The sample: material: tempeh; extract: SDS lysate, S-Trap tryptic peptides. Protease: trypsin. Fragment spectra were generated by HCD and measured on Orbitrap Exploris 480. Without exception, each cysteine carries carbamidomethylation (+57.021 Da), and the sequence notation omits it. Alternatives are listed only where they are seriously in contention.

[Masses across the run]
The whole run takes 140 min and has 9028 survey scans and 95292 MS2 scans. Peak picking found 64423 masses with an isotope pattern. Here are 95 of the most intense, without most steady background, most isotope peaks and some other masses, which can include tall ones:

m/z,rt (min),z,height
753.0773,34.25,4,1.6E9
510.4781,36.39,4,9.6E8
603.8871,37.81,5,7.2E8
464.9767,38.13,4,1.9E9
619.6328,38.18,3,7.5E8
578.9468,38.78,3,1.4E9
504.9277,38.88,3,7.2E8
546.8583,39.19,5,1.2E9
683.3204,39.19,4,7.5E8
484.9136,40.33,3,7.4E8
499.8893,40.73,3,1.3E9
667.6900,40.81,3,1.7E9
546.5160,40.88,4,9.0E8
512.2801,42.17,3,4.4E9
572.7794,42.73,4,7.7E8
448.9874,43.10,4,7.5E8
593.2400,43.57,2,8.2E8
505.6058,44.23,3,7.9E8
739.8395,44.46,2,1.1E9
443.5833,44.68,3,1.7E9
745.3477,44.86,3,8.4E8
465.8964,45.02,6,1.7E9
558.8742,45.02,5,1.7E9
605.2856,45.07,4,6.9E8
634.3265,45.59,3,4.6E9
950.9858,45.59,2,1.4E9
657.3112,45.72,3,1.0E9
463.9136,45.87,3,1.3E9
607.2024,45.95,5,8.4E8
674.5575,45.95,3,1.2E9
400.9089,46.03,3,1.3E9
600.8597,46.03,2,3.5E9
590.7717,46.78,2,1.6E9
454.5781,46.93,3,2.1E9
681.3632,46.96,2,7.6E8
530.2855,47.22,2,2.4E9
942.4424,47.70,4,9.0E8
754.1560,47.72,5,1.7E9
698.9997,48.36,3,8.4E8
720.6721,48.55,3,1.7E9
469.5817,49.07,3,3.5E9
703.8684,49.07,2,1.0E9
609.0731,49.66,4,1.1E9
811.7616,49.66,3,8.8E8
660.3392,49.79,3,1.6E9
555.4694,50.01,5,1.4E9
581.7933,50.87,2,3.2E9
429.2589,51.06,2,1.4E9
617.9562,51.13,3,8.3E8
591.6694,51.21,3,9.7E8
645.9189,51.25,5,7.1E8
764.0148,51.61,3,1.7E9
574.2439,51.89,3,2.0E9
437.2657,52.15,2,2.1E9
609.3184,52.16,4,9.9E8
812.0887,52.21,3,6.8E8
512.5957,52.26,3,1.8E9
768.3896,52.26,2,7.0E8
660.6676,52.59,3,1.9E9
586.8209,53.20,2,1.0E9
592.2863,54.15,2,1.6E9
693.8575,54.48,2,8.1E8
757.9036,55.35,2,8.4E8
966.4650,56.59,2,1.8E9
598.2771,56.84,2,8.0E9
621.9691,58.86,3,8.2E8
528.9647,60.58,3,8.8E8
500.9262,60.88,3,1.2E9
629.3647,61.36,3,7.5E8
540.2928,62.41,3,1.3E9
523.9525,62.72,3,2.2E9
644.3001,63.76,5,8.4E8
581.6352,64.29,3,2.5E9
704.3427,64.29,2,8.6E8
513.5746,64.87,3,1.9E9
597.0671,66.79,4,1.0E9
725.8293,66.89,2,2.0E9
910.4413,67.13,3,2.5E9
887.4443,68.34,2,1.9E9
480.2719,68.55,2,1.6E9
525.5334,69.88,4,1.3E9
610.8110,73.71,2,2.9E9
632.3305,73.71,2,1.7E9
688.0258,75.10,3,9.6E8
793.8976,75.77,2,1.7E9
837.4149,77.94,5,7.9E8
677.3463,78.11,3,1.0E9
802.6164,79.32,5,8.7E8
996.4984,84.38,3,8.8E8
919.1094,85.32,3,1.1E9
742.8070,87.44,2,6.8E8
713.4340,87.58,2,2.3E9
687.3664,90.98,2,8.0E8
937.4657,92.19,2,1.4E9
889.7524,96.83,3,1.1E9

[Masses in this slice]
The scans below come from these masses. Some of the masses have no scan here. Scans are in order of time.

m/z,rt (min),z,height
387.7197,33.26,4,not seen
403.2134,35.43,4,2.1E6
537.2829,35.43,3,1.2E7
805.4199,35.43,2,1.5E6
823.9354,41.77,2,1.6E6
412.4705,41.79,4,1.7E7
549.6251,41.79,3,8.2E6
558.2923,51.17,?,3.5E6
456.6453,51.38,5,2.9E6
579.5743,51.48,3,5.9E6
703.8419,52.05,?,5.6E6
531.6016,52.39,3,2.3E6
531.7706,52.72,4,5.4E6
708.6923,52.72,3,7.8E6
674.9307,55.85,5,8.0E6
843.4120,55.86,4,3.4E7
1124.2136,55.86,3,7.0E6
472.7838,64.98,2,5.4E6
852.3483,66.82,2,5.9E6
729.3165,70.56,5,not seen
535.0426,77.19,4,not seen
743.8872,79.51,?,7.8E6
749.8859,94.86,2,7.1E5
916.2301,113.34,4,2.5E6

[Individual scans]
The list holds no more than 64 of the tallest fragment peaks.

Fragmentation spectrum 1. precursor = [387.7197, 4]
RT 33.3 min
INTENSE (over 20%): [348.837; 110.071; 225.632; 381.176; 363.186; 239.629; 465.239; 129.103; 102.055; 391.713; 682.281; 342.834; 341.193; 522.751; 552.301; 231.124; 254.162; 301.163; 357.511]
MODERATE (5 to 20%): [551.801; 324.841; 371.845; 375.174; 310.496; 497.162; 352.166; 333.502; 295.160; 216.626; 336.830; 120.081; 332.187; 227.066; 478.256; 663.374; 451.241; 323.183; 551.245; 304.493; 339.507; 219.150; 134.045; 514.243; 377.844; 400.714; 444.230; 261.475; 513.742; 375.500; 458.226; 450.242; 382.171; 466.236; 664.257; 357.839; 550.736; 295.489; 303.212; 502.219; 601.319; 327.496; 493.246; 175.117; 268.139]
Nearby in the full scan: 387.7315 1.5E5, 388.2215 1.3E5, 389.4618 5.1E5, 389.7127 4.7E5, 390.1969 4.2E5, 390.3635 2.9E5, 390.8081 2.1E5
Marked peaks: E immonium at 102.055 | F immonium at 120.081 | y1 at 175.117 | y2 at 303.212 | y11^3+ at 450.242 | y8-H2O^2+ at 493.246 | y9^2+ at 551.801 | y10^2+ at 601.319
Best hit: AKFVVEKAEQDKR [fairly confident]

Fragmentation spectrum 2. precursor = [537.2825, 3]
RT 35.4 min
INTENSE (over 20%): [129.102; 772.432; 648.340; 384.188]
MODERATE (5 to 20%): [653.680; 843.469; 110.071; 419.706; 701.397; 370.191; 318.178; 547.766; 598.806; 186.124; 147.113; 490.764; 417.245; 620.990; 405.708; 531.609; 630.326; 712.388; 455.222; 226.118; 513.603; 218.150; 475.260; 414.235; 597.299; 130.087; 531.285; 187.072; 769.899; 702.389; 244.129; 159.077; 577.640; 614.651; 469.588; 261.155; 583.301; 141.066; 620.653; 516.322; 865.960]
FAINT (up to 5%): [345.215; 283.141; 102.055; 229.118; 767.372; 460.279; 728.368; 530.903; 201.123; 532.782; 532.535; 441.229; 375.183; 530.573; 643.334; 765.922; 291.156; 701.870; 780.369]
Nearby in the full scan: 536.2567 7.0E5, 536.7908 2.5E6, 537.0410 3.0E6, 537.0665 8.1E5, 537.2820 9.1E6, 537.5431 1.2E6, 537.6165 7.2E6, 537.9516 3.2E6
Marked peaks: H immonium at 110.071 | y1-H2O at 129.102 | y1-NH3 at 130.087 | y1 at 147.113 | a2 at 159.077 | b2 at 187.072 | VT internal at 201.123 | y2-NH3 at 244.129 | y2 at 261.155 | y3 at 318.178 | b7-H2O^2+ at 375.183 | b7^2+ at 384.188 | b4 at 414.235 | y4 at 417.245 | b8^2+ at 419.706 | b9^2+ at 455.222 | y14^3+ at 475.260 | y10^2+ at 490.764 | y15^3+ at 513.603 | precursor-NH3^3+ at 531.609 | b11^2+ at 547.766 | b12^2+ at 597.299 | y12^2+ at 598.806 | y13^2+ at 648.340 | y7 at 701.397 | y14^2+ at 712.388 | b7 at 767.372 | y15^2+ at 769.899 | y8 at 772.432 | y9 at 843.469
Best hit: ADKVTDHAAANVVGNK [confident]

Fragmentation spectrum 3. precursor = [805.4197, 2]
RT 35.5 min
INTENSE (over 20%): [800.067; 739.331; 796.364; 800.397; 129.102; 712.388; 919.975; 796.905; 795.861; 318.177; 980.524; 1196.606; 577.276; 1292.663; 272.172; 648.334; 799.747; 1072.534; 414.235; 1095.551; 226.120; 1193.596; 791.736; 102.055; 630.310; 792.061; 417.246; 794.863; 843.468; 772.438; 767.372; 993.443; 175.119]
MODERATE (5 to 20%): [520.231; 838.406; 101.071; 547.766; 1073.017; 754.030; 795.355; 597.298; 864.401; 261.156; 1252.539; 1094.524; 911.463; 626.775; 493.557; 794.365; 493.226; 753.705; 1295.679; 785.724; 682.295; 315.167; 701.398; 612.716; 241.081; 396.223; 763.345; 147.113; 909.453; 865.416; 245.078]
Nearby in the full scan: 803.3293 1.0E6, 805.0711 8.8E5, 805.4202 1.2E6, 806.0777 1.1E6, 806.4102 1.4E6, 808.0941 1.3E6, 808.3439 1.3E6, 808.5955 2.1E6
Same neutral mass as scan 2, at another charge and at about the same time. The peaks in common include scan 2's y2, y3, y4, y7, y8, y9, y13^2+ and y14^2+.
Marked peaks: y1-H2O at 129.102 | y1 at 147.113 | y2 at 261.156 | b3 at 315.167 | y3 at 318.177 | b4-H2O at 396.223 | b4 at 414.235 | y4 at 417.246 | b11^2+ at 547.766 | b12^2+ at 597.298 | b6 at 630.310 | y13^2+ at 648.334 | y7 at 701.398 | y14^2+ at 712.388 | b7 at 767.372 | y8 at 772.438 | precursor-NH3^2+ at 796.905 | b8 at 838.406 | y9 at 843.468 | b9 at 909.453 | y10 at 980.524 | b11 at 1094.524 | y11 at 1095.551 | b12 at 1193.596 | y12 at 1196.606 | b13 at 1292.663 | y13 at 1295.679
Best hit: ADKVTDHAAANVVGNK [confident]

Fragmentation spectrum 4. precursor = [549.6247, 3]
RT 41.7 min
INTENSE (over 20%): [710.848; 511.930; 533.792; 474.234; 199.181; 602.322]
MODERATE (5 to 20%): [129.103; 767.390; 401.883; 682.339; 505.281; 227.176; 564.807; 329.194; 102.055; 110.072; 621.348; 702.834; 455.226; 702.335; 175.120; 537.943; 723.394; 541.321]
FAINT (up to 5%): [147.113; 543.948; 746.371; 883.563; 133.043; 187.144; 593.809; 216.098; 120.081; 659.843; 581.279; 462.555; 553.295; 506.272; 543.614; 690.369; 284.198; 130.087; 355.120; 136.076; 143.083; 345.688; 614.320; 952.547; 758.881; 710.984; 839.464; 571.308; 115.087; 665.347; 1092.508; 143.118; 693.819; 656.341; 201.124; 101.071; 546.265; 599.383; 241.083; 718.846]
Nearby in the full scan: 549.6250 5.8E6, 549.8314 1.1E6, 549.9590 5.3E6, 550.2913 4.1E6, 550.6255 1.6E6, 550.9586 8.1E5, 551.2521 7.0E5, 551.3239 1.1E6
Marked peaks: E immonium at 102.055 | H immonium at 110.072 | C(cam) immonium at 133.043 | y1 at 175.120 | a2 at 199.181 | b2 at 227.176 | b3 at 284.198 | y3 at 329.194 | GCH internal at 355.120 | y12^3+ at 455.226 | y13^3+ at 474.234 | y9^2+ at 505.281 | y14^3+ at 511.930 | y10^2+ at 533.792 | precursor-NH3^3+ at 543.948 | y11-NH3^2+ at 593.809 | y11^2+ at 602.322 | b12^2+ at 659.843 | y12^2+ at 682.339 | y13-NH3^2+ at 702.335 | y13-NH3^2+ 13C at 702.834 | y13^2+ at 710.848 | y14-NH3^2+ at 758.881 | y14^2+ at 767.390
Best hit: LLGCHGPLANREPGR [confident]

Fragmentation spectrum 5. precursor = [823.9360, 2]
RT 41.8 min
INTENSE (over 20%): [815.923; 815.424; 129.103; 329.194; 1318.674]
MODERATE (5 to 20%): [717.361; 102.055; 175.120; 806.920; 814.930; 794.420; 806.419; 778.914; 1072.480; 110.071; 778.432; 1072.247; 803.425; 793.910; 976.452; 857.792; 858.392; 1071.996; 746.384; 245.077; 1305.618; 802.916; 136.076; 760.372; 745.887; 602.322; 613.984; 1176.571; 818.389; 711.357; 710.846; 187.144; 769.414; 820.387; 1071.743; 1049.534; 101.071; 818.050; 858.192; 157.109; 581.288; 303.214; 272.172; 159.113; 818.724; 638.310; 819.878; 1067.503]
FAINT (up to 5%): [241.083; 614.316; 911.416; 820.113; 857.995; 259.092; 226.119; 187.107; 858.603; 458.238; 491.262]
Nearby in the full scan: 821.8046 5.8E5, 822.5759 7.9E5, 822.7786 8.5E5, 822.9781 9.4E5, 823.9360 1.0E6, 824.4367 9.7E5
The same neutral mass as scan 4, in a different charge state and at about the same time. The peaks in common include that scan's y1, y3, y11^2+ and y13^2+.
Marked peaks: E immonium at 102.055 | H immonium at 110.071 | y1-H2O at 157.109 | y1 at 175.120 | y3 at 329.194 | y4 at 458.238 | b5 at 581.288 | y11^2+ at 602.322 | b6 at 638.310 | y13^2+ at 710.846 | y6-NH3 at 711.357 | precursor-H2O^2+ at 814.930 | precursor-NH3^2+ at 815.424 | precursor-NH3^2+ 13C at 815.923 | b12 at 1318.674
Best hit: LLGCHGPLANREPGR [confident]

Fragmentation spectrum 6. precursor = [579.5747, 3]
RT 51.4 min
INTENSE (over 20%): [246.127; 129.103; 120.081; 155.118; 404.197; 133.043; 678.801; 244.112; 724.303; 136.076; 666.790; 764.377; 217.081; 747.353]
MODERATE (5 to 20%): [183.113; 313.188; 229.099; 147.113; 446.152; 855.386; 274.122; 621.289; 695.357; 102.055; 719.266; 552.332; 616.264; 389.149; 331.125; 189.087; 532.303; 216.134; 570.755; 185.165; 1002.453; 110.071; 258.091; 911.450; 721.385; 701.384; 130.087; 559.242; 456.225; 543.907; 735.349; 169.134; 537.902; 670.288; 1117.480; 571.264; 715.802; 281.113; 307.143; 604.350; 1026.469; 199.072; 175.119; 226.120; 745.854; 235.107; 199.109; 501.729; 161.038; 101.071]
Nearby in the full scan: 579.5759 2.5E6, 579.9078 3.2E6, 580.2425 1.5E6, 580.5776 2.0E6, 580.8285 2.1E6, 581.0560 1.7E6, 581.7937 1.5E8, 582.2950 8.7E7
Marked peaks: none made
Best hit: no reliable match

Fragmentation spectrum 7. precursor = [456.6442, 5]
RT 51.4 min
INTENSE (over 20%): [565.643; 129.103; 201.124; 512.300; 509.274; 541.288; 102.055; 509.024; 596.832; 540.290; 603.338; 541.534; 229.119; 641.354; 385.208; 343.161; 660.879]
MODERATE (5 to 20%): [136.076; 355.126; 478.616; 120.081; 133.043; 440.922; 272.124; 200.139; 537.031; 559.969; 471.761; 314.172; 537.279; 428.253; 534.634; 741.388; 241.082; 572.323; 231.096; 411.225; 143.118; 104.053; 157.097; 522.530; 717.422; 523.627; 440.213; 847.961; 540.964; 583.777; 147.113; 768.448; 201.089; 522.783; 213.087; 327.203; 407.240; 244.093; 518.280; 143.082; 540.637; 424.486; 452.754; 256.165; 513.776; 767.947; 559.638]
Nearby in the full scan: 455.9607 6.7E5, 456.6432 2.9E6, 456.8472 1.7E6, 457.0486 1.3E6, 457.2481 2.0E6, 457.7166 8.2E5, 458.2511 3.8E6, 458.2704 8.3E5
Marked peaks: E immonium at 102.055 | C(cam) immonium at 133.043 | a2 at 201.124 | b2 at 229.119 | y7^2+ at 407.240 | y11^3+ at 440.922 | y8^2+ at 471.761 | y12^3+ at 478.616 | y13^3+ at 512.300 | y9^2+ at 540.290 | y14^3+ at 565.643 | y10^2+ at 596.832 | y15^3+ at 603.338 | y16^3+ at 641.354 | y11^2+ at 660.879 | y12^2+ at 717.422 | y13^2+ at 767.947 | y13^2+ 13C at 768.448 | y14^2+ at 847.961
Best hit: VEENICTLKLHENIARPSR [confident]

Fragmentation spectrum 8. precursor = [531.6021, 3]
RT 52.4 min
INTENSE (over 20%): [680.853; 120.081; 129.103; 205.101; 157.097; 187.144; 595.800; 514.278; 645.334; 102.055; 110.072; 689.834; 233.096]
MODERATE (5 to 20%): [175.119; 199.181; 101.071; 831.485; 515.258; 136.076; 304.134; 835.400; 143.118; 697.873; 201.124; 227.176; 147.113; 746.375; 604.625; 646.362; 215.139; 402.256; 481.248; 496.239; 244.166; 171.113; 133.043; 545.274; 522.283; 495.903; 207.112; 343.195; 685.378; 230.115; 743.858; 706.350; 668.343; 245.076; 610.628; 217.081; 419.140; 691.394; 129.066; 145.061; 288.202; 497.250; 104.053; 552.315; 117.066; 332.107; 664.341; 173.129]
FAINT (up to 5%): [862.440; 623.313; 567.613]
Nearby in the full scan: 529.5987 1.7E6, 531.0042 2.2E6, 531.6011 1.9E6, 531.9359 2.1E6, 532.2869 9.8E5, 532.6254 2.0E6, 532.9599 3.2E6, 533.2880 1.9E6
Marked peaks: Q immonium at 101.071 | E immonium at 102.055 | M immonium at 104.053 | F immonium at 120.081 | y1 at 175.119 | a2 at 205.101 | b2 at 233.096 | b3 at 304.134 | y6^2+ at 343.195 | y3 at 402.256 | y8^2+ at 481.248 | y9^2+ at 545.274 | y10^2+ at 595.800 | y11^2+ at 645.334 | y6-NH3 at 668.343 | y12^2+ at 680.853 | y6 at 685.378 | y13^2+ at 746.375
Best hit: TMAVTQFEPADARR [confident]

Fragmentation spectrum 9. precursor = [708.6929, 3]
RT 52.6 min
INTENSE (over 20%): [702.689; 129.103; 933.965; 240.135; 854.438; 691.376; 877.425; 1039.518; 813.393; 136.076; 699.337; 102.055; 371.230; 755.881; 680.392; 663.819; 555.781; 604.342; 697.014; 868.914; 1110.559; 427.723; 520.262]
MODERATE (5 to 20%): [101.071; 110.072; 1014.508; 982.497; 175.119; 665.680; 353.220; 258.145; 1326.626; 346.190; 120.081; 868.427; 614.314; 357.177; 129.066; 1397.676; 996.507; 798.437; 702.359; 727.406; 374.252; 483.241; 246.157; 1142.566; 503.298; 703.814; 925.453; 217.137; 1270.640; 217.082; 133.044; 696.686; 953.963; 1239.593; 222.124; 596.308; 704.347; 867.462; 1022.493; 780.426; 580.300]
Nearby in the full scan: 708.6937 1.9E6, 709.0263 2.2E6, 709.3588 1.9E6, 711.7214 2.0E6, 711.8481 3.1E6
Marked peaks: Q immonium at 101.071 | a1 at 102.055 | AG internal at 129.066 | Y immonium at 136.076 | y1 at 175.119 | SE internal at 217.082 | b2-H2O at 240.135 | y2 at 246.157 | b2 at 258.145 | y6^2+ at 346.190 | b3-H2O at 353.220 | LQD internal at 357.177 | b3 at 371.230 | y3 at 374.252 | y7^2+ at 427.723 | y8-NH3^2+ at 483.241 | y4 at 503.298 | y9^2+ at 520.262 | y10^2+ at 555.781 | b5-H2O at 596.308 | y5 at 604.342 | b5 at 614.314 | y12^2+ at 663.819 | y18^3+ at 665.680 | y6 at 691.376 | y13^2+ at 699.337 | precursor-H2O^3+ at 702.689 | b6 at 727.406 | y14^2+ at 755.881 | b7-H2O at 780.426 | b7 at 798.437 | y15^2+ at 813.393 | y7 at 854.438 | b8-H2O at 867.462 | y16-NH3^2+ at 868.914 | y16^2+ at 877.425 | y17-NH3^2+ at 925.453 | y17^2+ at 933.965 | y8 at 982.497 | b9-H2O at 996.507 | b9 at 1014.508 | y9-NH3 at 1022.493 | y9 at 1039.518 | y10 at 1110.559 | b11 at 1142.566 | y11 at 1239.593 | b12 at 1270.640 | y12 at 1326.626 | y13 at 1397.676
Best hit: EKLQDIASEAGQYSTEKAR [confident]

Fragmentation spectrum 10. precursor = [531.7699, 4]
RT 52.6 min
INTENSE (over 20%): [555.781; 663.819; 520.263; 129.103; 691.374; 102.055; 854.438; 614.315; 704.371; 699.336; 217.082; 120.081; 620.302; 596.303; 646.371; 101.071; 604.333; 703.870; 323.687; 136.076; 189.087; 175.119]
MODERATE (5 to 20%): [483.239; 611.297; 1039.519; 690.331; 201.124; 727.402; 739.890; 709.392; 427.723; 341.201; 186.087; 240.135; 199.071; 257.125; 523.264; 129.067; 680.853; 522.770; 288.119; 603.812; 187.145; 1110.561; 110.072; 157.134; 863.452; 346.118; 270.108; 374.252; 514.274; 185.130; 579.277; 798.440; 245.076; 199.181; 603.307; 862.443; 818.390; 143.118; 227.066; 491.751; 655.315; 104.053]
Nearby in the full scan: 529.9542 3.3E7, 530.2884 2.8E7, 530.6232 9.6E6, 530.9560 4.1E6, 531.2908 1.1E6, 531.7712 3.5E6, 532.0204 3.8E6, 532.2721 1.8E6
Same neutral mass as scan 9, at another charge and at about the same time. Recurring here: scan 9's y7, y7^2+, y9, y9^2+, y10, y10^2+, y12^2+ and y13^2+.
Marked peaks: Q immonium at 101.071 | a1 at 102.055 | AG internal at 129.067 | Y immonium at 136.076 | IA-CO internal at 157.134 | y1 at 175.119 | IA internal at 185.130 | GQ internal at 186.087 | ST internal at 189.087 | SE-H2O internal at 199.071 | SE internal at 217.082 | b2-H2O at 240.135 | AGQ internal at 257.125 | ASE-H2O internal at 270.108 | ASE internal at 288.119 | y3 at 374.252 | y7^2+ at 427.723 | y8-NH3^2+ at 483.239 | y8^2+ at 491.751 | y9^2+ at 520.263 | y10^2+ at 555.781 | b5-H2O at 596.303 | y11-H2O^2+ at 611.297 | b5 at 614.315 | y11^2+ at 620.302 | y12^2+ at 663.819 | y13-H2O^2+ at 690.331 | y6 at 691.374 | y13^2+ at 699.336 | b6-H2O at 709.392 | b6 at 727.402 | b7 at 798.440 | y7 at 854.438 | y9 at 1039.519 | y10 at 1110.561
Best hit: EKLQDIASEAGQYSTEKAR [confident]

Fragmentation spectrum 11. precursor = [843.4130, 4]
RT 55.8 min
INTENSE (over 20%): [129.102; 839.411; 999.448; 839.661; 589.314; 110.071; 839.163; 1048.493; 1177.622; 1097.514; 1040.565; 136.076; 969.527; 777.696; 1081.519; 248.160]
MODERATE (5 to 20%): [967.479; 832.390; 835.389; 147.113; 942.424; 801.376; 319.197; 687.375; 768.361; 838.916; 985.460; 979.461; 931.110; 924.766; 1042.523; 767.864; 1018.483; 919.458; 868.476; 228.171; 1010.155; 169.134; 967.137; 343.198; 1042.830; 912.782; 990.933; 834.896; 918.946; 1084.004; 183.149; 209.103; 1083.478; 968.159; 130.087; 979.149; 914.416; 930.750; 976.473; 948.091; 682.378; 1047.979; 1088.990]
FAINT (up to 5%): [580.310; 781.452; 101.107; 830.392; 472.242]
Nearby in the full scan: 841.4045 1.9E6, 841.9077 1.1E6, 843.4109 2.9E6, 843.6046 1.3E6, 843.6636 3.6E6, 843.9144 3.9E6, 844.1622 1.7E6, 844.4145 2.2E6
Marked peaks: a1 at 101.107 | H immonium at 110.071 | y1-H2O at 129.102 | y1-NH3 at 130.087 | Y immonium at 136.076 | y1 at 147.113 | HA internal at 209.103 | b2 at 228.171 | y2 at 248.160 | y3 at 319.197 | b3 at 343.198 | b4 at 472.242 | y11-H2O^2+ at 580.310 | y11^2+ at 589.314 | y6 at 682.378 | y13^2+ at 687.375 | b13^2+ at 767.864 | b13^2+ 13C at 768.361 | b20^3+ at 777.696 | y7 at 781.452 | b21^3+ at 801.376 | b14^2+ at 832.390 | precursor-H2O^4+ at 838.916 | precursor-NH3^4+ at 839.163 | precursor-NH3^4+ 13C at 839.411 | precursor-NH3^4+ 13C2 at 839.661 | y8 at 868.476 | y25^3+ at 912.782 | b16^2+ at 942.424 | y26^3+ at 967.137 | y18-H2O^2+ at 967.479 | y9 at 969.527 | y18^2+ at 976.473 | b17-NH3^2+ at 990.933 | b17^2+ at 999.448 | y27^3+ at 1010.155 | y19-NH3^2+ at 1018.483 | y10 at 1040.565 | b18^2+ at 1047.979 | y28^3+ at 1048.493 | y29^3+ at 1081.519 | b19-NH3^2+ at 1088.990 | b19^2+ at 1097.514 | y11 at 1177.622
Best hit: KVDEYGNVERQTDEYGNPVHATSVTYVATK [confident]

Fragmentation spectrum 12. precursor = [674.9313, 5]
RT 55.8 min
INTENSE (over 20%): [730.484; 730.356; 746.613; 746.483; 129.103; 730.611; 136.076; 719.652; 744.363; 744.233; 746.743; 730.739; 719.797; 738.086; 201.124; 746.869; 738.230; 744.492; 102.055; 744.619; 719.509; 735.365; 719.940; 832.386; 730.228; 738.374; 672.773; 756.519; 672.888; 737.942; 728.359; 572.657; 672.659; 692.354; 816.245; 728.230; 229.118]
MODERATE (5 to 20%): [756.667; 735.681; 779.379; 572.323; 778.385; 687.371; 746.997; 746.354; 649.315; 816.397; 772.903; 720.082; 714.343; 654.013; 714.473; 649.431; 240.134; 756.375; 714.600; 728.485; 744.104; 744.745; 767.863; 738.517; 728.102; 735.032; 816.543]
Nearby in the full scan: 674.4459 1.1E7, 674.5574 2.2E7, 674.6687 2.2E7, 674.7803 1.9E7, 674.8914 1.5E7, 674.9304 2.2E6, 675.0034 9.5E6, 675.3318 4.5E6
The same neutral mass as scan 11, at another charge and at about the same time. Shared peaks include that scan's b13^2+, b14^2+ and y13^2+.
Marked peaks: E immonium at 102.055 | y1-H2O at 129.103 | Y immonium at 136.076 | y4-NH3^2+ at 201.124 | y29^5+ at 649.315 | y13^2+ at 687.371 | b13^2+ at 767.863 | y15^2+ at 772.903 | b14^2+ at 832.386
Best hit: KVDEYGNVERQTDEYGNPVHATSVTYVATK [tentative]

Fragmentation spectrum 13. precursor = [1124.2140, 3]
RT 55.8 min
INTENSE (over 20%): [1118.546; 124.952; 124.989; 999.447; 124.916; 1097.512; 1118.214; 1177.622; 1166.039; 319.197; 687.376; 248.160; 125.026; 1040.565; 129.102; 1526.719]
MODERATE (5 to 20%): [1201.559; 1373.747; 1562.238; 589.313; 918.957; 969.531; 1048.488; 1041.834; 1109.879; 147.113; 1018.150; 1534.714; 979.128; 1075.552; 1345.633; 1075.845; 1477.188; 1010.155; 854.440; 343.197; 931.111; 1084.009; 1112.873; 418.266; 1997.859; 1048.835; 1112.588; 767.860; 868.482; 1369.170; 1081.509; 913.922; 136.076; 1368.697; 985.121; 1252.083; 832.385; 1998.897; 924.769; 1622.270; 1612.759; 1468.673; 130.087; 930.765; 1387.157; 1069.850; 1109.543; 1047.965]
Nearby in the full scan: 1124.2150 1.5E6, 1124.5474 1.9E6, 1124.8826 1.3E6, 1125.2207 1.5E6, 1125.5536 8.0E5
The same neutral mass as scan 11, in a different charge state and at about the same time. Shared peaks include that scan's y9, y10, y11, y11^2+, y13^2+, y27^3+, y28^3+ and y29^3+.
Marked peaks: y1-H2O at 129.102 | y1-NH3 at 130.087 | Y immonium at 136.076 | y1 at 147.113 | y2 at 248.160 | y3 at 319.197 | b3 at 343.197 | y4 at 418.266 | y11^2+ at 589.313 | y13^2+ at 687.376 | b13^2+ at 767.860 | b14^2+ at 832.385 | y16^2+ at 854.440 | y8 at 868.482 | b15^2+ at 913.922 | y17^2+ at 918.957 | y9 at 969.531 | b17^2+ at 999.447 | y27^3+ at 1010.155 | y10 at 1040.565 | b18^2+ at 1047.965 | y28^3+ at 1048.488 | y29^3+ at 1081.509 | b19^2+ at 1097.512 | precursor-H2O^3+ at 1118.214 | precursor-NH3^3+ at 1118.546 | b20^2+ at 1166.039 | y11 at 1177.622 | b21^2+ at 1201.559 | b22^2+ at 1252.083 | y13 at 1373.747 | b25-NH3^2+ at 1387.157 | b26-NH3^2+ at 1468.673 | b26^2+ at 1477.188 | b27^2+ at 1526.719 | b13 at 1534.714 | b28^2+ at 1562.238 | b29^2+ at 1612.759
Best hit: KVDEYGNVERQTDEYGNPVHATSVTYVATK [fairly confident]

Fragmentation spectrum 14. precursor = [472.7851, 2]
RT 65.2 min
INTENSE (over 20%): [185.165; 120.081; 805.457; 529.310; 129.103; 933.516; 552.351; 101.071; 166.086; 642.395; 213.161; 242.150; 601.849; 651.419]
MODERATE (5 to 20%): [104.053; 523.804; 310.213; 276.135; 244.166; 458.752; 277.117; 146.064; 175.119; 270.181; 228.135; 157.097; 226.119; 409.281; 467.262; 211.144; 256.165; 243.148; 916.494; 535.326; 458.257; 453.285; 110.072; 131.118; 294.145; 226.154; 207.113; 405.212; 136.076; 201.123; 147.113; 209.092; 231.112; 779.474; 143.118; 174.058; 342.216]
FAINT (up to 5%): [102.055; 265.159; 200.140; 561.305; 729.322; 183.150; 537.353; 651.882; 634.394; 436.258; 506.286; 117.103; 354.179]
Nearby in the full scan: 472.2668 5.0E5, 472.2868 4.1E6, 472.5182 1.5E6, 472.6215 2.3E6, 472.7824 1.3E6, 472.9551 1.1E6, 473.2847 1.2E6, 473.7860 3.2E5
Marked peaks: Q immonium at 101.071 | F immonium at 120.081 | y1 at 166.086 | b2-NH3 at 226.119 | b2 at 243.148 | y2-H2O at 276.135 | y2-NH3 at 277.117 | y2 at 294.145 | PLV internal at 310.213 | PLVV internal at 409.281 | b4-NH3 at 436.258 | b4 at 453.285 | b5-NH3 at 535.326 | b5 at 552.351 | b6-NH3 at 634.394 | b6 at 651.419 | b7 at 779.474
Best hit: NKPLVVQF [confident]

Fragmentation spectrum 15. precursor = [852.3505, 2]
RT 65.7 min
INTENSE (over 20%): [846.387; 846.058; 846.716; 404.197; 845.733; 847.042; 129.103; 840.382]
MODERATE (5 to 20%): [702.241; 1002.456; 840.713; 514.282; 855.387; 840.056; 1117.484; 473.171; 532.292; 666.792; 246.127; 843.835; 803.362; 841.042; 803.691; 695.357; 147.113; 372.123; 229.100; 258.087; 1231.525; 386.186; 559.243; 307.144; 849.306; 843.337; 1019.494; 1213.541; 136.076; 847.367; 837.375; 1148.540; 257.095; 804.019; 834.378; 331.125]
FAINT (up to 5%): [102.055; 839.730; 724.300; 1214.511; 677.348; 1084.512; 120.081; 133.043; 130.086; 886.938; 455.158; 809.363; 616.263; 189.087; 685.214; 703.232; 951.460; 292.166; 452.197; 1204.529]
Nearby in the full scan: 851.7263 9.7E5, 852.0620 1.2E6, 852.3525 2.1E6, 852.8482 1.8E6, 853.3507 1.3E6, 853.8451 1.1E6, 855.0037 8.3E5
Marked peaks: none made
Best hit: no reliable match

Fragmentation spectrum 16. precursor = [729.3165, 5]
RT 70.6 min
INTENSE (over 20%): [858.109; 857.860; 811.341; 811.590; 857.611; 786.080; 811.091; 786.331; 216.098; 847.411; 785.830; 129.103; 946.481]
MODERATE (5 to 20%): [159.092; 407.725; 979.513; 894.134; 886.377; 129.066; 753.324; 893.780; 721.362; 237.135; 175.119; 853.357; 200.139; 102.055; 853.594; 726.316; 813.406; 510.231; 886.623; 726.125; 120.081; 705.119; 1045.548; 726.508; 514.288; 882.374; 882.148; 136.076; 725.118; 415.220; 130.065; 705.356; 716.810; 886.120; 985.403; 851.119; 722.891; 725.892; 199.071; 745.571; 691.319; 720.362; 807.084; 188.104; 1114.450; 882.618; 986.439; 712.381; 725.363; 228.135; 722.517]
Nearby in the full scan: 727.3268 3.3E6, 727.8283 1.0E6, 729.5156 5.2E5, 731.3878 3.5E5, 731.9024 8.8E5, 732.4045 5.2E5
Marked peaks: E immonium at 102.055 | Y immonium at 136.076 | W immonium at 159.092 | y1 at 175.119 | a2 at 188.104 | b2-NH3 at 199.071 | b2 at 216.098 | y4 at 510.231 | y6 at 753.324 | y8 at 985.403 | y9 at 1114.450
Best hit: TNWTYDSAEARREADEMSESAKETMNEGYDR [tentative]

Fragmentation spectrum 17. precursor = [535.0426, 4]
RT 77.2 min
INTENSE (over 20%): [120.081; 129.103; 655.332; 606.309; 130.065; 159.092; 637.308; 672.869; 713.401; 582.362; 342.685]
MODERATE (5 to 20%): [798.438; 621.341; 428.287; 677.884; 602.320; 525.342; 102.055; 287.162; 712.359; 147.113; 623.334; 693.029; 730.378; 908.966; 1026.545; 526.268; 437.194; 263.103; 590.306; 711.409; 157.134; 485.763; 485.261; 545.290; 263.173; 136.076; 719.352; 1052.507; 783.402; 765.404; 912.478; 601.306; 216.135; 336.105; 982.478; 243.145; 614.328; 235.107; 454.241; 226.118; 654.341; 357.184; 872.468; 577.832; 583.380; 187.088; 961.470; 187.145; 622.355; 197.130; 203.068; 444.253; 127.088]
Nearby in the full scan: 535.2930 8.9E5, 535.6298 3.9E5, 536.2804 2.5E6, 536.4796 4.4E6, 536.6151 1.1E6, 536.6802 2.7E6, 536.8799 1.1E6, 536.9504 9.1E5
Marked peaks: E immonium at 102.055 | y1-H2O at 129.103 | y1 at 147.113 | W immonium at 159.092 | b2-NH3 at 226.118 | b2 at 243.145 | y5^2+ at 263.173 | y4 at 428.287 | y5 at 525.342 | y11^2+ at 577.832 | y6 at 582.362 | y12^2+ at 621.341 | PWWAI internal at 654.341 | y13^2+ at 677.884 | y7 at 711.409 | b5 at 712.359 | y14^2+ at 713.401 | b6 at 783.402 | y8 at 798.438 | y10 at 1026.545
Best hit: KNPWWAISKDISEGPPAIK [confident]

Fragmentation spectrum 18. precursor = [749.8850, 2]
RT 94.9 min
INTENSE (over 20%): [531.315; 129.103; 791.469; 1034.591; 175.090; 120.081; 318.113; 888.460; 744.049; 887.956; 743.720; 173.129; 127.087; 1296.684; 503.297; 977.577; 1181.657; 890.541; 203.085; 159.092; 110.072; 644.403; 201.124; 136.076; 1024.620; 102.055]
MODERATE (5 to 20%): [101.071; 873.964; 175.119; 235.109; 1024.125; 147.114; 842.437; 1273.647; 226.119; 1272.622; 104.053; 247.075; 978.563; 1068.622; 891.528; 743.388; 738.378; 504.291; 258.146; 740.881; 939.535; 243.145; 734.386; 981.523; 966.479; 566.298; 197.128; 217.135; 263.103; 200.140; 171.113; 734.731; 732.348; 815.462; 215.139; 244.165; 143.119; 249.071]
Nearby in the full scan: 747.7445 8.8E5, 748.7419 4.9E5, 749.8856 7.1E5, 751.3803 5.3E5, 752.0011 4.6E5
Marked peaks: M immonium at 104.053 | F immonium at 120.081 | y1-H2O at 129.103 | y1 at 147.114 | TV-CO internal at 173.129 | a2 at 175.090 | TV internal at 201.124 | b2 at 203.085 | DF-CO internal at 235.109 | MD internal at 247.075 | DF internal at 263.103 | b3 at 318.113 | y5 at 531.315 | y6 at 644.403 | precursor-H2O^2+ at 740.881 | y7 at 791.469 | y8 at 890.541 | y9 at 977.577 | y10 at 1034.591 | y11 at 1181.657 | y12 at 1296.684
Best hit: AMDFGSVFLPSTVK [confident]

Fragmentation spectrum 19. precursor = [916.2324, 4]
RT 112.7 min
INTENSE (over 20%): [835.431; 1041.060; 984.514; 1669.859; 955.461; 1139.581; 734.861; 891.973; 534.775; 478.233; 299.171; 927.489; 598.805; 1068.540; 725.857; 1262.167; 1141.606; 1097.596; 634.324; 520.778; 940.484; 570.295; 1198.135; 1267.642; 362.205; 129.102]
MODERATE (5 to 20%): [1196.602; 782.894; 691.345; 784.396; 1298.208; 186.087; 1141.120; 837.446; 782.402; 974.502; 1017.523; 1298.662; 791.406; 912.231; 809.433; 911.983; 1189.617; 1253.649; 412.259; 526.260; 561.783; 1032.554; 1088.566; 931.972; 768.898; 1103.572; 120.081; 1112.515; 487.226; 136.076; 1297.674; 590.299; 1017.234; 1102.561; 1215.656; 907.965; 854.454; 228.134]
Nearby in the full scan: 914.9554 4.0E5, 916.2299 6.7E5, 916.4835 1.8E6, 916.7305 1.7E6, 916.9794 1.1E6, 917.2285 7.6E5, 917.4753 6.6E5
Marked peaks: F immonium at 120.081 | AN internal at 186.087 | NL internal at 228.134 | NLA internal at 299.171 | y3 at 362.205 | LLNA internal at 412.259 | b9^2+ at 478.233 | b4 at 487.226 | b10-NH3^2+ at 526.260 | b10^2+ at 534.775 | b11-NH3^2+ at 561.783 | b11^2+ at 570.295 | b12^2+ at 598.805 | b13^2+ at 634.324 | b14^2+ at 691.345 | b15-H2O^2+ at 725.857 | b15^2+ at 734.861 | b16-H2O^2+ at 782.402 | b16-NH3^2+ at 782.894 | b7 at 784.396 | b16^2+ at 791.406 | y14^2+ at 835.431 | y7 at 837.446 | y15^2+ at 891.973 | y16^2+ at 927.489 | b19-NH3^2+ at 931.972 | b19^2+ at 940.484 | b9 at 955.461 | y8 at 974.502 | y17^2+ at 984.514 | y18^2+ at 1041.060 | b10 at 1068.540 | y19^2+ at 1097.596 | y9 at 1102.561 | y9 13C at 1103.572 | b11 at 1139.581 | y20^2+ at 1141.120 | y21-NH3^2+ at 1189.617 | b12 at 1196.602 | y21^2+ at 1198.135 | y10 at 1215.656 | y23-NH3^2+ at 1253.649 | y23^2+ at 1262.167 | b13 at 1267.642 | y24^2+ at 1297.674 | y14 at 1669.859
Best hit: TNDRPSIGNLAGANSLLNALPEEVIQHTFNLKSQ [confident]

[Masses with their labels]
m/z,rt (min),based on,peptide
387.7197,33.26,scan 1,AKFVVEKAEQDKR
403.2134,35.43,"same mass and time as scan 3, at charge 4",ADKVTDHAAANVVGNK
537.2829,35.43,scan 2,ADKVTDHAAANVVGNK
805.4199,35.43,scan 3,ADKVTDHAAANVVGNK
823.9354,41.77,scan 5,LLGCHGPLANREPGR
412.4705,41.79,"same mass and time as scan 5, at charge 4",LLGCHGPLANREPGR
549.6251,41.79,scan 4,LLGCHGPLANREPGR
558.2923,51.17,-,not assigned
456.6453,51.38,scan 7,VEENICTLKLHENIARPSR
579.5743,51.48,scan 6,not assigned
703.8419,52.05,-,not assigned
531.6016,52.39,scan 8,TMAVTQFEPADARR
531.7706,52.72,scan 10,EKLQDIASEAGQYSTEKAR
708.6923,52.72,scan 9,EKLQDIASEAGQYSTEKAR
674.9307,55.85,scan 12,KVDEYGNVERQTDEYGNPVHATSVTYVATK (uncertain)
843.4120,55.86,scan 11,KVDEYGNVERQTDEYGNPVHATSVTYVATK
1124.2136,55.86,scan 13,KVDEYGNVERQTDEYGNPVHATSVTYVATK
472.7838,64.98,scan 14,NKPLVVQF
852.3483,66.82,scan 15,not assigned
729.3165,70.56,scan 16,TNWTYDSAEARREADEMSESAKETMNEGYDR (uncertain)
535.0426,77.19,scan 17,KNPWWAISKDISEGPPAIK
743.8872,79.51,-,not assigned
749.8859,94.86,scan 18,AMDFGSVFLPSTVK
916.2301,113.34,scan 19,TNDRPSIGNLAGANSLLNALPEEVIQHTFNLKSQ